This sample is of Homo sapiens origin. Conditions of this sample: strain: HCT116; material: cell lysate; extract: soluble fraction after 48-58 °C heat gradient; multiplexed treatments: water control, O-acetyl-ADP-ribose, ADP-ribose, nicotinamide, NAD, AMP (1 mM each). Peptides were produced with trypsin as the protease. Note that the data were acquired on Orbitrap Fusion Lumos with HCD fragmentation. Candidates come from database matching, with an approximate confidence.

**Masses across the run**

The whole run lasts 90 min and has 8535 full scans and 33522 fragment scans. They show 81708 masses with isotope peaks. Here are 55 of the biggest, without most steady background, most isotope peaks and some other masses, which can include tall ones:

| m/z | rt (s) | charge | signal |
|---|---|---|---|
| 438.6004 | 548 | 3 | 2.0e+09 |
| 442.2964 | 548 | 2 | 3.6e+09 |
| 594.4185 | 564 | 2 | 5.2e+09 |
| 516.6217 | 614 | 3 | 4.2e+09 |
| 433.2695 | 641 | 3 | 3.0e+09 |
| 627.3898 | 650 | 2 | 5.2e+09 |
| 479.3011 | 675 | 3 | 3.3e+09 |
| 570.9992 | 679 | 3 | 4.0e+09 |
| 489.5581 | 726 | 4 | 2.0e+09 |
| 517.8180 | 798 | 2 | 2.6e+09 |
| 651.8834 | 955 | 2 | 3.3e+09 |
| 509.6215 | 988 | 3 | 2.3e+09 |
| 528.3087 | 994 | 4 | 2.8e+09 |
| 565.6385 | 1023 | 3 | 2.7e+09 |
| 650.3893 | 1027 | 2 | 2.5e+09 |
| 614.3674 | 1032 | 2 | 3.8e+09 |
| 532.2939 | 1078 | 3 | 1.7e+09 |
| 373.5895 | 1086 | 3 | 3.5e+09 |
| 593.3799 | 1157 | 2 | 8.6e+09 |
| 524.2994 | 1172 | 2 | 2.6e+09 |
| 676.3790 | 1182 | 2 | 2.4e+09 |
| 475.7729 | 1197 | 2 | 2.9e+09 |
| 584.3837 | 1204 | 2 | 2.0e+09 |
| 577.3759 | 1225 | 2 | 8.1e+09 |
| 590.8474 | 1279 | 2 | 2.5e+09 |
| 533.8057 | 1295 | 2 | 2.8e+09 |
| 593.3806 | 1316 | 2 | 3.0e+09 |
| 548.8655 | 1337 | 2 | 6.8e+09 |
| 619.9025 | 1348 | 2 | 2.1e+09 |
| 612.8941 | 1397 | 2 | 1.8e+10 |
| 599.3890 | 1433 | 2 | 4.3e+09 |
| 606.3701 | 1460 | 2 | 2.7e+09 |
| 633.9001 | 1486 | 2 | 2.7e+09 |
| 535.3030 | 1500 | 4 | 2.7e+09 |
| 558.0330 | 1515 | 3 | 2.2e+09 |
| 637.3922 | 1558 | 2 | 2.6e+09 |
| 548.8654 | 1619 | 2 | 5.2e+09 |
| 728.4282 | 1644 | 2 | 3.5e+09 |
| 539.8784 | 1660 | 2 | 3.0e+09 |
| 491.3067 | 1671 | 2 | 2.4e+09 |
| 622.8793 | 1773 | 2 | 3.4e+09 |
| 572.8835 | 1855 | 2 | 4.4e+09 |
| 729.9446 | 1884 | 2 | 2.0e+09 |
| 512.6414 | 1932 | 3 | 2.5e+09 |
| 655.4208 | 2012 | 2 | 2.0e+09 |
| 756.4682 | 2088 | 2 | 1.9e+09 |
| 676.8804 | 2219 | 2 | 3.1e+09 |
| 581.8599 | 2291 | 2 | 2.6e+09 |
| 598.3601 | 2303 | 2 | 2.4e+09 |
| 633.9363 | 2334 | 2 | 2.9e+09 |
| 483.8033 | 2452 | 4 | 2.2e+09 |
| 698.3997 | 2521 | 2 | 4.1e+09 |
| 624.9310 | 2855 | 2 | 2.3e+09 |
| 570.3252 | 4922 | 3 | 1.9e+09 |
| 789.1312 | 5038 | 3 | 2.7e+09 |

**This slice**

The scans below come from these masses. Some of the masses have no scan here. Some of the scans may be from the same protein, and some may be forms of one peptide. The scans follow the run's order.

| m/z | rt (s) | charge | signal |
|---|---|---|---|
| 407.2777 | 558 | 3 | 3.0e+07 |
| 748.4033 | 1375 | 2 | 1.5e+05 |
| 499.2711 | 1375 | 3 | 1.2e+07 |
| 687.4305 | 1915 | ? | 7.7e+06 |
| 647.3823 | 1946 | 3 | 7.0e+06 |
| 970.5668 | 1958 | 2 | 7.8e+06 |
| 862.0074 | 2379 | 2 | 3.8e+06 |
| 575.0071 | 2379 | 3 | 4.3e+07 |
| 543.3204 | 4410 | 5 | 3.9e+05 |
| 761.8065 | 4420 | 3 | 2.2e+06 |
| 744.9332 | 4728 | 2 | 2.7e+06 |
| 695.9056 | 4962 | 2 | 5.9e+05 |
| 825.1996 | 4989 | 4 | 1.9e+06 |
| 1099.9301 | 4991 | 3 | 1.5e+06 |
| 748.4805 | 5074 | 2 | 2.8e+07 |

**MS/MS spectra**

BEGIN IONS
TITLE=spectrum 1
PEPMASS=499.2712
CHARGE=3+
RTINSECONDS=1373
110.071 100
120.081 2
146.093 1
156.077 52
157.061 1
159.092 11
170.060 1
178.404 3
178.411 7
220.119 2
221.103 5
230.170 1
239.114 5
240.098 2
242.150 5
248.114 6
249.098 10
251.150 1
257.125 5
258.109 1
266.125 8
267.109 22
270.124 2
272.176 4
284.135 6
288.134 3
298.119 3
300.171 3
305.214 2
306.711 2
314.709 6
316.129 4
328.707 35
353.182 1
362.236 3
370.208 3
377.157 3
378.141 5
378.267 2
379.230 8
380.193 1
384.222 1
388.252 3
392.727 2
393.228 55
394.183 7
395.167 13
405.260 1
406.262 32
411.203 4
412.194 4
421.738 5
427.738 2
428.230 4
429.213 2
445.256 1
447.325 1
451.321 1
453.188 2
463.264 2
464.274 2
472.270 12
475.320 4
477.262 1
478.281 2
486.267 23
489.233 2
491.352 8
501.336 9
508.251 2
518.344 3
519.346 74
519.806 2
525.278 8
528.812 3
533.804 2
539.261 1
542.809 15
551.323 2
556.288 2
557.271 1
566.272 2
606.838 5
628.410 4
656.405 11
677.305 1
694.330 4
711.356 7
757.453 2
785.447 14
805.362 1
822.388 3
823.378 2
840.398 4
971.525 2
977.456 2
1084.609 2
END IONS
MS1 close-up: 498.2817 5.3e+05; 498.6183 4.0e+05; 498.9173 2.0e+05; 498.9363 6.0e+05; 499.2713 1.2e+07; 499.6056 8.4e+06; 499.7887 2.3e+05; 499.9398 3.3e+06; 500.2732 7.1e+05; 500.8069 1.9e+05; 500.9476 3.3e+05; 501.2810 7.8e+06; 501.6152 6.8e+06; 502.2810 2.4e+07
Peptide: (+304.21)-TLHEWLQQH
Confidence in the match: 0.99
Close rivals: none in contention
Protein: Multifunctional protein CAD (CAD, P27708)
Annotation: 110.071 [Imm-H], 156.077 [y1], 159.092 [Imm-W], 242.150 [internal LQ], 251.150 [internal LH], 257.125 [internal QQ], 266.125 [y2-H2O], 267.109 [y2-NH3], 272.176 [internal WL-CO], 284.135 [y2], 288.134 [internal EW-CO], 298.119 [internal EW-H2O], 300.171 [internal WL], 305.214 [intact tag], 316.129 [internal EW], 328.707 [b3++], 370.208 [internal LQQ], 378.267 [a1], 380.193 [internal LHE], 384.222 [b4-H2O++], 393.228 [b4++], 394.183 [y3-H2O], 395.167 [y3-NH3], 406.262 [b1], 411.203 [internal EWL-H2O], 412.194 [y3], 428.230 [internal WLQ], 429.213 [internal EWL], 453.188 [internal HEW], 477.262 [b5-H2O++], 486.267 [b5++], 489.233 [y7++], 491.352 [a2], 501.336 [b2-H2O], 508.251 [y4-NH3], 519.346 [b2], 525.278 [y4], 533.804 [b6-H2O++], 542.809 [b6++], 556.288 [internal WLQQ], 557.271 [internal EWLQ], 566.272 [internal LHEW], 606.838 [b7++], 628.410 [a3], 656.405 [b3], 694.330 [y5-NH3], 711.356 [y5], 757.453 [a4], 785.447 [b4], 822.388 [y6-H2O], 823.378 [y6-NH3], 840.398 [y6], 971.525 [b5], 977.456 [y7], 1084.609 [b6]

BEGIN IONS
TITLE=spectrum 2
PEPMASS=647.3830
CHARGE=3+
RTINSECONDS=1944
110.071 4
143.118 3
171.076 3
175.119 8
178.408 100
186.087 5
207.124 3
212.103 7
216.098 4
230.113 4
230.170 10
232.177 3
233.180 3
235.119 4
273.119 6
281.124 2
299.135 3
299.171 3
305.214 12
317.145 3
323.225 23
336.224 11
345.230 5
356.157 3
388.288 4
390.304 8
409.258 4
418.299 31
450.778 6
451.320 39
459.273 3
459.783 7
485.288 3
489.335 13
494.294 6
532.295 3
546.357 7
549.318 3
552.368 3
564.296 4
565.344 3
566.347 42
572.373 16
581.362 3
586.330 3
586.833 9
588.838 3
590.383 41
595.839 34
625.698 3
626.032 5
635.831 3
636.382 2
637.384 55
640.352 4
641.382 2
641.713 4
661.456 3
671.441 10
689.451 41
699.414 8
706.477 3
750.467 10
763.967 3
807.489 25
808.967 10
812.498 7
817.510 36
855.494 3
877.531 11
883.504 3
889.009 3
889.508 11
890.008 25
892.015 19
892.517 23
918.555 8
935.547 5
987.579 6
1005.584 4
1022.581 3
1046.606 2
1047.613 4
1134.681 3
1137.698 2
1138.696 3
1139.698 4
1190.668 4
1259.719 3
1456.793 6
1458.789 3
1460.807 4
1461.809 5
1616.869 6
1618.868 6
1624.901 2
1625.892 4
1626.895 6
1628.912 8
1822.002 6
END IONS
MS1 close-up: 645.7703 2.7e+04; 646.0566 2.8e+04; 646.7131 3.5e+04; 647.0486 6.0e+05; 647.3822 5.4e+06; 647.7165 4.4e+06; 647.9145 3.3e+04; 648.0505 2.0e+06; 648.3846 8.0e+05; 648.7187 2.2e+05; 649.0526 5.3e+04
Peptide: (+304.21)-IATVQTSQGLADK(+304.21)
Confidence in the match: 0.99
Close rivals: none in contention
Protein: Multifunctional protein CAD (CAD, P27708)
Annotation: 186.087 [internal QG], 212.103 [internal QT-H2O], 216.098 [internal SQ], 230.113 [internal QT], 273.119 [internal SQG], 299.135 [internal QTS-H2O], 299.171 [internal QGL], 305.214 [intact tag], 317.145 [internal QTS], 390.304 [a1], 418.299 [b1], 451.320 [y1], 459.273 [y6-H2O++], 489.335 [b2], 549.318 [y2-NH3], 566.347 [y2], 572.373 [b3-H2O], 590.383 [b3], 637.384 [y3], 641.382 [precursor-H2O+++], 641.713 [precursor-NH3+++], 661.456 [a4], 671.441 [b4-H2O], 689.451 [b4], 750.467 [y4], 807.489 [y5], 817.510 [b5], 918.555 [b6], 935.547 [y6], 987.579 [b7-H2O], 1005.584 [b7], 1022.581 [y7], 1190.668 [b9]

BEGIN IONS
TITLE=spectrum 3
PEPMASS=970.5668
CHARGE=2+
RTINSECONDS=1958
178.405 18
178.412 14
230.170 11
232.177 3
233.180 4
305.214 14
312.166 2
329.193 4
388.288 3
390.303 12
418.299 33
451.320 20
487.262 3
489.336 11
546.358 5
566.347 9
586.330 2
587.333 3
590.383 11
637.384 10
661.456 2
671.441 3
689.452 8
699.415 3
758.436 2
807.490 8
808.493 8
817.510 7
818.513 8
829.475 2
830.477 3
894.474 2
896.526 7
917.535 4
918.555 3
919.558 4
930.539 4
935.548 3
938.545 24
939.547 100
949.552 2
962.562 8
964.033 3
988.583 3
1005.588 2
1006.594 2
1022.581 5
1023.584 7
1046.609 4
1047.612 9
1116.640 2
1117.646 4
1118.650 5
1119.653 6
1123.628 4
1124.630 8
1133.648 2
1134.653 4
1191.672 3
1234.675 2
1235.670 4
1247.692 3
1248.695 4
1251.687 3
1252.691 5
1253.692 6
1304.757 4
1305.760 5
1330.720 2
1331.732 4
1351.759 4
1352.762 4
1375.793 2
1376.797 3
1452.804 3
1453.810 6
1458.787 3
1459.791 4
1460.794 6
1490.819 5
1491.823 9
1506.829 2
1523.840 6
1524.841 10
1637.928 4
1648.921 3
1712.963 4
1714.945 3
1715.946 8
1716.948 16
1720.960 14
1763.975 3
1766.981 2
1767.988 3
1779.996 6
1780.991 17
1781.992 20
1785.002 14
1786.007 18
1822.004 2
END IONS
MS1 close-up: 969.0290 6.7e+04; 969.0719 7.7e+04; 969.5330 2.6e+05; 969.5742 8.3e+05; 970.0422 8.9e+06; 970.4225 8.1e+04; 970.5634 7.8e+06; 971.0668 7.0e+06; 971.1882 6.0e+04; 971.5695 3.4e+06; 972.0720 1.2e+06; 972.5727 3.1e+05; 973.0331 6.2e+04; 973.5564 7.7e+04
Same neutral mass as scan 2, at another charge and at about the same time. Recurring here: scan 2's b6, b7, y1, y2, y3, y5, y6 and y7.
Peptide: (+304.21)-IATVQTSQGLADK(+304.21)
Confidence in the match: 0.99
Close rivals: none in contention
Protein: Multifunctional protein CAD (CAD, P27708)
Annotation: 305.214 [intact tag], 390.303 [a1], 418.299 [b1], 451.320 [y1], 489.336 [b2], 566.347 [y2], 590.383 [b3], 637.384 [y3], 661.456 [a4], 671.441 [b4-H2O], 689.452 [b4], 807.490 [y5], 808.493 [y5 isotope], 817.510 [b5], 917.535 [y6-H2O], 918.555 [b6], 919.558 [b6 isotope], 935.548 [y6], 1005.588 [b7], 1006.594 [b7 isotope], 1022.581 [y7], 1123.628 [y8], 1133.648 [b8], 1251.687 [y9]

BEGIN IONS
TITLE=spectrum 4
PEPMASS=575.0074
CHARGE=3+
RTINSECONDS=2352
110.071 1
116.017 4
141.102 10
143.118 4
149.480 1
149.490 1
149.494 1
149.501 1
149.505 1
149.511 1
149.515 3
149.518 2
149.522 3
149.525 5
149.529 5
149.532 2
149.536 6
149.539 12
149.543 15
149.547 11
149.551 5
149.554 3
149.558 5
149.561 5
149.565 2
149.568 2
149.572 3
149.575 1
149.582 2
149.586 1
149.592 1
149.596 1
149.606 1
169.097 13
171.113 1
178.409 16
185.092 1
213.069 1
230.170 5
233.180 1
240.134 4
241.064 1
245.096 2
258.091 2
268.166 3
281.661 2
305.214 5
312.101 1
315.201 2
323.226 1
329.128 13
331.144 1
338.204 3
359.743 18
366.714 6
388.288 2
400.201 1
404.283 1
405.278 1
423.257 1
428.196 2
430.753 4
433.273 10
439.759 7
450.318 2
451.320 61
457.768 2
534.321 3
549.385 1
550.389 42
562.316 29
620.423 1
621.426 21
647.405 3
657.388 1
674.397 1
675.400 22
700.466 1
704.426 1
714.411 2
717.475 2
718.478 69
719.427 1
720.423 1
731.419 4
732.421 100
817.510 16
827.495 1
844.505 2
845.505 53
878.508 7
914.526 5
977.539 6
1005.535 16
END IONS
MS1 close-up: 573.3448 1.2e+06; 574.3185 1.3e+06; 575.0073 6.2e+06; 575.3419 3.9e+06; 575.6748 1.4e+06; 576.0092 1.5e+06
Peptide: (+304.21)-QELGIC(+57.02)PAVK(+304.21)
Confidence in the match: 0.99
Close rivals: none in contention
Protein: Multifunctional protein CAD (CAD, P27708)
Annotation: 141.102 [internal PA-CO], 143.118 [internal LG-CO], 169.097 [internal PA], 171.113 [internal LG], 258.091 [internal C(+57.02)P], 268.166 [internal PAV], 305.214 [intact tag], 329.128 [internal C(+57.02)PA], 331.144 [internal GIC(+57.02)], 359.743 [y4++], 405.278 [a1], 428.196 [internal GIC(+57.02)P], 433.273 [b1], 439.759 [y5++], 451.320 [y1], 534.321 [a2], 550.389 [y2], 562.316 [b2], 621.426 [y3], 647.405 [a3], 657.388 [b3-H2O], 675.400 [b3], 700.466 [y4-H2O], 704.426 [a4], 714.411 [b4-H2O], 718.478 [y4], 732.421 [b4], 817.510 [a5], 827.495 [b5-H2O], 845.505 [b5], 878.508 [y5], 977.539 [a6], 1005.535 [b6]

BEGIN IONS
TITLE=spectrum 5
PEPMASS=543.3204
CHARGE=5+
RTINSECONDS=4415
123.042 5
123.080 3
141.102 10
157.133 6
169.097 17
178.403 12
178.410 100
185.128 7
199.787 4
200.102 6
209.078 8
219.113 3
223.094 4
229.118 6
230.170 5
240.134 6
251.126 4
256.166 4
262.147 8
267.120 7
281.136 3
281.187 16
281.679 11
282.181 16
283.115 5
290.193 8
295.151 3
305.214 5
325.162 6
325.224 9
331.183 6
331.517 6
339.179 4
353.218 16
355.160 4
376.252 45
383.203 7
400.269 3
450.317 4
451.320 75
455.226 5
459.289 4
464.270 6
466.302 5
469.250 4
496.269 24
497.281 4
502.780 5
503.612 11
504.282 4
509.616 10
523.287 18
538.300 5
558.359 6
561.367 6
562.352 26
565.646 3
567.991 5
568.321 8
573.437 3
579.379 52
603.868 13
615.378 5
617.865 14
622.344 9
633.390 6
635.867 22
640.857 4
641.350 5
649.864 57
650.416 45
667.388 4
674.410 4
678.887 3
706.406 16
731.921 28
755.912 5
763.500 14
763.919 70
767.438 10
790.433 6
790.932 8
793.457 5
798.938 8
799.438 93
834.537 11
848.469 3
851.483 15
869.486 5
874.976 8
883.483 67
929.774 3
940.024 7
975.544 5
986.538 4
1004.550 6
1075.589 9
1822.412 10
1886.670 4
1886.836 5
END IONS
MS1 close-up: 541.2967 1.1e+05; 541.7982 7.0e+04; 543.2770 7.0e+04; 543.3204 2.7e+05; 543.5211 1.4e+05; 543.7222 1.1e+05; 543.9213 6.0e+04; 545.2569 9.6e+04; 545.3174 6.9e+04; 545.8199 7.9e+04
Peptide: (+304.21)-AM(+15.99)PNTRPPIIDAPALALAQK(+304.21)
Confidence in the match: 0.99
Close rivals: none in contention
Protein: Multifunctional protein CAD (CAD, P27708)
Annotation: 141.102 [internal AP-CO], 157.133 [internal AL-CO], 169.097 [internal AP], 185.128 [internal AL], 200.102 [internal AQ], 229.118 [internal ID], 240.134 [internal APA], 256.166 [internal ALA], 281.679 [y2-NH3++], 282.181 [internal PAL], 290.193 [y2++], 305.214 [intact tag], 353.218 [internal APAL], 355.160 [internal DAPA], 376.252 [b1], 451.320 [y1], 459.289 [b2-CH4SO], 466.302 [internal PALAL], 469.250 [internal PNTR], 496.269 [b6++], 523.287 [b2], 558.359 [y8++], 561.367 [y2-H2O], 562.352 [y2-NH3], 579.379 [y2], 633.390 [y3-NH3], 640.857 [b9-H2O++], 641.350 [b9-NH3++], 649.864 [b9++], 650.416 [y3], 706.406 [b10++], 763.500 [y4], 763.919 [b11++], 790.433 [b12-H2O++], 790.932 [b12-NH3++], 799.438 [b12++], 834.537 [y5], 874.976 [b14-NH3++], 883.483 [b14++], 940.024 [b15++], 975.544 [b16++]

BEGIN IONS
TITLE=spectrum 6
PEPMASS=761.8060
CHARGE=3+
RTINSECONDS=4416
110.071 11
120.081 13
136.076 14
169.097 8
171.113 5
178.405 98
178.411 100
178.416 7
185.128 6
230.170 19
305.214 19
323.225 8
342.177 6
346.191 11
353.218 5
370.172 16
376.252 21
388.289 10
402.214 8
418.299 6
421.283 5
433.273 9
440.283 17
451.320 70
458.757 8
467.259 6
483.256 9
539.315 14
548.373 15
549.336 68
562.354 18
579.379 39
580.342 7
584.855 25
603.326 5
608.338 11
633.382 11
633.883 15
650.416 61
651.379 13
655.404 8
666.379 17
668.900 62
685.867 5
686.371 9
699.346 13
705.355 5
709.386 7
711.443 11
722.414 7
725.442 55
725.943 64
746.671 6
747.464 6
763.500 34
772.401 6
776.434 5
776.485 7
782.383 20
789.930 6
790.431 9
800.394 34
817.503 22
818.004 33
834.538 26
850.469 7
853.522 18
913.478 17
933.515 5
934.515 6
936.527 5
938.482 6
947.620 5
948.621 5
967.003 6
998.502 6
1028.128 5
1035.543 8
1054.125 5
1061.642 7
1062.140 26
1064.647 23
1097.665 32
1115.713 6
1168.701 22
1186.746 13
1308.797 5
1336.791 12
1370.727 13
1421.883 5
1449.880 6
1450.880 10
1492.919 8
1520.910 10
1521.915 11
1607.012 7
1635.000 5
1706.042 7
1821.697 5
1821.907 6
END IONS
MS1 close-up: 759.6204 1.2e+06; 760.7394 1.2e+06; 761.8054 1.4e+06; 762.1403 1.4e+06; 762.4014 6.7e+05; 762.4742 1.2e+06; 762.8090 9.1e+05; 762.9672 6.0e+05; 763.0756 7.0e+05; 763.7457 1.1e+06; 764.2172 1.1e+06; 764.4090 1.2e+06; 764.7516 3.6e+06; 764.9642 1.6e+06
Relative to scan 5, this peptide measures about 429.17 Da lighter. Recurring here: scan 5's y1, y2, y3, y4 and y5. Moved by the same mass, divided by the ion's charge: scan 5's b11++ to 549.336 (b7++ here), b12++ to 584.855 (b8++ here), b14++ to 668.900 (b10++ here), b15++ to 725.442 (b11++ here).
Peptide: (+304.21)-TRPPIIDAPALALAQK(+304.21)
Confidence in the match: 0.99
Close rivals: none in contention
Protein: Multifunctional protein CAD (CAD, P27708)
Annotation: 305.214 [intact tag], 353.218 [internal APAL], 421.283 [internal PPII], 451.320 [y1], 549.336 [b7++], 579.379 [y2], 584.855 [b8++], 633.382 [b9++], 633.883 [b9++ isotope], 650.416 [y3], 668.900 [b10++], 725.442 [b11++], 725.943 [b11++ isotope], 763.500 [y4], 817.503 [b13++], 818.004 [b13++ isotope], 834.538 [y5], 947.620 [y6], 948.621 [y6 isotope], 1097.665 [b7], 1115.713 [y8], 1168.701 [b8], 1186.746 [y9], 1308.797 [a10], 1336.791 [b10], 1421.883 [a11], 1449.880 [b11], 1450.880 [b11 isotope], 1492.919 [a12], 1520.910 [b12], 1521.915 [b12 isotope]

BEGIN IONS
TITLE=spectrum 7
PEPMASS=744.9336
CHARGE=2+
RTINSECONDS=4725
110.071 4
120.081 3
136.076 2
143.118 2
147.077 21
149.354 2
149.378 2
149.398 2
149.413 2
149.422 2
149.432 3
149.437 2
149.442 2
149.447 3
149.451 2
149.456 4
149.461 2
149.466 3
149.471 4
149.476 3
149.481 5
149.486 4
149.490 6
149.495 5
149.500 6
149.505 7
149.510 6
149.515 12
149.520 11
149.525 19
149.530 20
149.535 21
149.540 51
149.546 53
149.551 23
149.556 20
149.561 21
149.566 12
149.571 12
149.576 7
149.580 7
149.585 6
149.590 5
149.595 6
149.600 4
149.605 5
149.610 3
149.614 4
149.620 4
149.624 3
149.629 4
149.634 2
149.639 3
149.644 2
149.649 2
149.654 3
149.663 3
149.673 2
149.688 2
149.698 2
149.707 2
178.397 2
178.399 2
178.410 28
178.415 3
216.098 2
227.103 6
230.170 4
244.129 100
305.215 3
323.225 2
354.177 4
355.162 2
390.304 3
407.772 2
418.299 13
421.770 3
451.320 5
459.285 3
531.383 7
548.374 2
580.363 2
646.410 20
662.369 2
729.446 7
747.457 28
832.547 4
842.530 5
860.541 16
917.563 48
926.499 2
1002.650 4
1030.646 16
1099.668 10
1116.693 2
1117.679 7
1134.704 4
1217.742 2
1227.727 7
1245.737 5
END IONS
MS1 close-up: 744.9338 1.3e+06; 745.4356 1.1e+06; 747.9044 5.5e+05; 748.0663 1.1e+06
Peptide: (+304.21)-LLDTIGISQPQ
Confidence in the match: 0.99
Close rivals: none in contention
Protein: Multifunctional protein CAD (CAD, P27708)
Annotation: 147.077 [y1], 227.103 [y2-NH3], 244.129 [y2], 305.215 [intact tag], 354.177 [y3-H2O], 355.162 [y3-NH3], 390.304 [a1], 418.299 [b1], 531.383 [b2], 646.410 [b3], 729.446 [b4-H2O], 747.457 [b4], 832.547 [a5], 842.530 [b5-H2O], 860.541 [b5], 917.563 [b6], 1002.650 [a7], 1030.646 [b7], 1099.668 [b8-H2O], 1117.679 [b8], 1217.742 [a9], 1227.727 [b9-H2O], 1245.737 [b9]

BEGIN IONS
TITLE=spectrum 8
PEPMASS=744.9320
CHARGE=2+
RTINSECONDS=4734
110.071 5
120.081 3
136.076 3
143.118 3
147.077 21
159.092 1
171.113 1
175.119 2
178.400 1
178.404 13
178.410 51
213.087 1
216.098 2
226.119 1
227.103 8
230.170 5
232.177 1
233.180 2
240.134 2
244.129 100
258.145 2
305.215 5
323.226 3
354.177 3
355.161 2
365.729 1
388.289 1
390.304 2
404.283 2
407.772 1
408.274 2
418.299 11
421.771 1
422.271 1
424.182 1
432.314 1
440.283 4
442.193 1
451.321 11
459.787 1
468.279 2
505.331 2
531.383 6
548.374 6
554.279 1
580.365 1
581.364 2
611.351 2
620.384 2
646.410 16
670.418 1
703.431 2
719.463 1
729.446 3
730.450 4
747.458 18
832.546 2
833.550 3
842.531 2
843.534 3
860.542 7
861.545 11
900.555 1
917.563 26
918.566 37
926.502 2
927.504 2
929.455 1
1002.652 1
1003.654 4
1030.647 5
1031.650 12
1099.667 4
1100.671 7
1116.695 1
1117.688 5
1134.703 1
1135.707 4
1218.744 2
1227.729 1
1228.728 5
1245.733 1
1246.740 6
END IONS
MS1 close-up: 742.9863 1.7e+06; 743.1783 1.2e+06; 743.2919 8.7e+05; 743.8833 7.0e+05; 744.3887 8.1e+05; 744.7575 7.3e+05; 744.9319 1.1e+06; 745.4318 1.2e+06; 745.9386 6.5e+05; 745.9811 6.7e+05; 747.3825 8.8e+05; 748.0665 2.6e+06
Same precursor as scan 7 and at about the same time. Shared peaks include scan 7's b4, b5, b6, b7, b8, b9, y1 and y2.
Peptide: (+304.21)-LLDTIGISQPQ
Confidence in the match: 0.99
Close rivals: none in contention
Protein: Multifunctional protein CAD (CAD, P27708)
Annotation: 143.118 [internal IG-CO], 147.077 [y1], 171.113 [internal IG], 216.098 [internal SQ], 226.119 [y2-H2O], 227.103 [y2-NH3], 240.134 [internal GIS-H2O], 244.129 [y2], 258.145 [internal GIS], 305.215 [intact tag], 354.177 [y3-H2O], 355.161 [y3-NH3], 390.304 [a1], 418.299 [b1], 442.193 [y4-NH3], 531.383 [b2], 646.410 [b3], 719.463 [a4], 729.446 [b4-H2O], 747.458 [b4], 832.546 [a5], 842.531 [b5-H2O], 860.542 [b5], 917.563 [b6], 1002.652 [a7], 1030.647 [b7], 1099.667 [b8-H2O], 1117.688 [b8], 1227.729 [b9-H2O], 1245.733 [b9]

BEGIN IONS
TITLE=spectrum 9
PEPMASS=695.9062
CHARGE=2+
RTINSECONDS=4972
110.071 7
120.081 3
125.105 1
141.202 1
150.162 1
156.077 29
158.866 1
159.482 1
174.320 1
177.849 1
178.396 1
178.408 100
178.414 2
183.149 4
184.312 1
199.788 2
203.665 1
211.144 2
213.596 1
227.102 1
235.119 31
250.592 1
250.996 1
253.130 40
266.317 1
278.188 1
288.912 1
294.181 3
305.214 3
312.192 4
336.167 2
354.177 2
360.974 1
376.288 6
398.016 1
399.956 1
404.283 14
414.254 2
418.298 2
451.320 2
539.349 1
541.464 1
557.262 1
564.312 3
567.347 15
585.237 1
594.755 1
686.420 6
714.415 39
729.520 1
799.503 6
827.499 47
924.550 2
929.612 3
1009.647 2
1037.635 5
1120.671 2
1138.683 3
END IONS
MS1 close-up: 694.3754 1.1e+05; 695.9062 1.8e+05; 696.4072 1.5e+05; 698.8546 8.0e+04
Peptide: (+304.21)-VYFLPITPH
Confidence in the match: 0.99
Close rivals: none in contention
Protein: Multifunctional protein CAD (CAD, P27708)
Annotation: 110.071 [Imm-H], 120.081 [Imm-F], 156.077 [y1], 183.149 [internal LP-CO], 211.144 [internal LP], 235.119 [y2-H2O], 253.130 [y2], 294.181 [internal PIT-H2O], 305.214 [intact tag], 312.192 [internal PIT], 336.167 [y3-H2O], 354.177 [y3], 376.288 [a1], 404.283 [b1], 539.349 [a2], 564.312 [y5], 567.347 [b2], 686.420 [a3], 714.415 [b3], 799.503 [a4], 827.499 [b4], 924.550 [b5], 1009.647 [a6], 1037.635 [b6], 1120.671 [b7-H2O], 1138.683 [b7]

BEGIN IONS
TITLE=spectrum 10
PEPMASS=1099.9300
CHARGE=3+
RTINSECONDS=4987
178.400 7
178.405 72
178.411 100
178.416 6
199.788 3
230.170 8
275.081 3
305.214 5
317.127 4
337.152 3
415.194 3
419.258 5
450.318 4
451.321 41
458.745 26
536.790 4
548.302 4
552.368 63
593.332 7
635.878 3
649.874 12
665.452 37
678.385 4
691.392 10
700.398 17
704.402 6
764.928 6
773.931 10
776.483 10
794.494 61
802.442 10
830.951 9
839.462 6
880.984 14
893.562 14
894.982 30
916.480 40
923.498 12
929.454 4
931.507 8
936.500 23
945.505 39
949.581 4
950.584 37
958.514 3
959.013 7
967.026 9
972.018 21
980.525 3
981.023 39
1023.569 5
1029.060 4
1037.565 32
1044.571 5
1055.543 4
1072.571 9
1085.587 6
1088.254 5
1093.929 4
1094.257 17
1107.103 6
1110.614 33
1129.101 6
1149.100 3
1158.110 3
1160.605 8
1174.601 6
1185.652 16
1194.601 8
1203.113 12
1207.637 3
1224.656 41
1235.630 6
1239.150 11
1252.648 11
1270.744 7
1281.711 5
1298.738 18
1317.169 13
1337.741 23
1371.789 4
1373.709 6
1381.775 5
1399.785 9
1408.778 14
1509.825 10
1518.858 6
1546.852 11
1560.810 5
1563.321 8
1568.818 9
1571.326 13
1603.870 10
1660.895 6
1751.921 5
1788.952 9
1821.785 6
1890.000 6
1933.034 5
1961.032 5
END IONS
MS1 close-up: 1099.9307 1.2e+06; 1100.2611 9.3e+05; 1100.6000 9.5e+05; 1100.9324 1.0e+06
Peptide: (+304.21)-NERPDGVLLTFGGQTALNC(+57.02)GVELTK(+304.21)
Confidence in the match: 0.99
Close rivals: none in contention
Protein: Multifunctional protein CAD (CAD, P27708)
Annotation: 275.081 [internal NC(+57.02)], 305.214 [intact tag], 317.127 [internal C(+57.02)GV], 419.258 [b1], 451.321 [y1], 458.745 [b5++], 536.790 [b7++], 548.302 [b2], 552.368 [y2], 593.332 [b8++], 649.874 [b9++], 665.452 [y3], 691.392 [b10-H2O++], 700.398 [b10++], 704.402 [b3], 764.928 [b11-H2O++], 773.931 [b11++], 776.483 [y4-H2O], 794.494 [y4], 802.442 [b12++], 830.951 [b13++], 893.562 [y5], 894.982 [b14++], 916.480 [b5], 936.500 [b15-H2O++], 945.505 [b15++], 950.584 [y6], 972.018 [b16-H2O++], 981.023 [b16++], 1029.060 [b17-NH3++], 1037.565 [b17++], 1044.571 [a7], 1055.543 [b7-NH3], 1072.571 [b7], 1085.587 [b18-H2O++], 1093.929 [precursor-H2O+++], 1094.257 [precursor-NH3+++], 1110.614 [y7], 1174.601 [b19++], 1185.652 [b8], 1194.601 [b20-NH3++], 1203.113 [b20++], 1207.637 [y8-NH3], 1224.656 [y8], 1252.648 [b21++], 1270.744 [a9], 1281.711 [b9-NH3], 1298.738 [b9], 1317.169 [b22++], 1337.741 [y9], 1371.789 [a10], 1373.709 [b23++], 1381.775 [b10-H2O], 1399.785 [b10], 1408.778 [y10], 1509.825 [y11], 1518.858 [a11], 1546.852 [b11], 1603.870 [b12], 1660.895 [b13], 1751.921 [y14], 1788.952 [b14], 1890.000 [b15], 1933.034 [a16], 1961.032 [b16]

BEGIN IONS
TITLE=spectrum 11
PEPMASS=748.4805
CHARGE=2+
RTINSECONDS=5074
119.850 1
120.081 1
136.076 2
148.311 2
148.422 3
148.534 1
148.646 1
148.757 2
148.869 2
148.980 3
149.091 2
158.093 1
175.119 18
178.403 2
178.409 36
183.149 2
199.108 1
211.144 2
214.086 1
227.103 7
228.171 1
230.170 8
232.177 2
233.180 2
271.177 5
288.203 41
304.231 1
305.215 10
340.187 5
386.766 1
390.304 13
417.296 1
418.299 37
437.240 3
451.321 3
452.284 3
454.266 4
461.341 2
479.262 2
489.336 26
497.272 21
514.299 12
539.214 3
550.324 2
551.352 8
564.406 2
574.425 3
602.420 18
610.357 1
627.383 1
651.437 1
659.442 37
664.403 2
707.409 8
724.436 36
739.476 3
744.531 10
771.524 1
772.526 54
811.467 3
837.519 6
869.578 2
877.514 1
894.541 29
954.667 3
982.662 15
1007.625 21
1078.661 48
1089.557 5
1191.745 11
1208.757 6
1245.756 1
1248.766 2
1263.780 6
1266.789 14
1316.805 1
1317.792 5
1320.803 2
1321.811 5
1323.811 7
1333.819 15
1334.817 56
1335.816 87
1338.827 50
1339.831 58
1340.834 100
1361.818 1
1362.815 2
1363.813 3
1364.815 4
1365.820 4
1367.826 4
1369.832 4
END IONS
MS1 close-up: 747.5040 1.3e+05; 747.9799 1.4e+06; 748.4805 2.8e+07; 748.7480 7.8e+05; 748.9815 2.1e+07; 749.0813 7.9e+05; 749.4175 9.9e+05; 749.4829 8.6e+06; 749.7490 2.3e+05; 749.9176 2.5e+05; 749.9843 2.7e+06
Peptide: (+304.21)-LALGIPLPELR
Confidence in the match: 0.99
Close rivals: none in contention
Protein: Multifunctional protein CAD (CAD, P27708)
Annotation: 158.093 [y1-NH3], 175.119 [y1], 183.149 [internal IP-CO], 199.108 [internal PE-CO], 211.144 [internal IP], 227.103 [internal PE], 271.177 [y2-NH3], 288.203 [y2], 305.215 [intact tag], 340.187 [internal LPE], 390.304 [a1], 418.299 [b1], 437.240 [internal PLPE], 461.341 [a2], 489.336 [b2], 497.272 [y4-NH3], 514.299 [y4], 550.324 [internal PLPEL], 574.425 [a3], 602.420 [b3], 610.357 [y5-NH3], 627.383 [y5], 659.442 [b4], 707.409 [y6-NH3], 724.436 [y6], 739.476 [precursor-H2O++], 744.531 [a5], 772.526 [b5], 837.519 [y7], 869.578 [b6], 877.514 [y8-NH3], 894.541 [y8], 954.667 [a7], 982.662 [b7], 1007.625 [y9], 1078.661 [y10], 1208.757 [b9]

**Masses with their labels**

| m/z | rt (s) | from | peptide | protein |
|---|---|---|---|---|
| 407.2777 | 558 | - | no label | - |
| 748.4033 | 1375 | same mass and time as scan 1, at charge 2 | (+304.21)-TLHEWLQQH | CAD |
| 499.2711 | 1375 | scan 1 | (+304.21)-TLHEWLQQH | CAD |
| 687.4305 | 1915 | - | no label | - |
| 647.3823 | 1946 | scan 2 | (+304.21)-IATVQTSQGLADK(+304.21) | CAD |
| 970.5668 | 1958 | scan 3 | (+304.21)-IATVQTSQGLADK(+304.21) | CAD |
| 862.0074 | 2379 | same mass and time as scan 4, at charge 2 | (+304.21)-QELGIC(+57.02)PAVK(+304.21) | CAD |
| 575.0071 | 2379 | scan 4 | (+304.21)-QELGIC(+57.02)PAVK(+304.21) | CAD |
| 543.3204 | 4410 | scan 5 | (+304.21)-AM(+15.99)PNTRPPIIDAPALALAQK(+304.21) | CAD |
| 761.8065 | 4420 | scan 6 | (+304.21)-TRPPIIDAPALALAQK(+304.21) | CAD |
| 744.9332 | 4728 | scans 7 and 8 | (+304.21)-LLDTIGISQPQ | CAD |
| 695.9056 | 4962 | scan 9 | (+304.21)-VYFLPITPH | CAD |
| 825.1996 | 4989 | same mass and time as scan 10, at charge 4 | (+304.21)-NERPDGVLLTFGGQTALNC(+57.02)GVELTK(+304.21) | CAD |
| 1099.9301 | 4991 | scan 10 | (+304.21)-NERPDGVLLTFGGQTALNC(+57.02)GVELTK(+304.21) | CAD |
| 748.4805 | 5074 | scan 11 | (+304.21)-LALGIPLPELR | CAD |

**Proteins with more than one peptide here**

- Scans 1, 2, 3, 4, 5, 6, 7, 8, 9, 10 and 11: 9 peptides of Multifunctional protein CAD (CAD, P27708). These scans cover residues 103-111, 437-458, 466-490, 709-719, 892-901, 1054-1064 and 1502-1521 of its 2225 residues.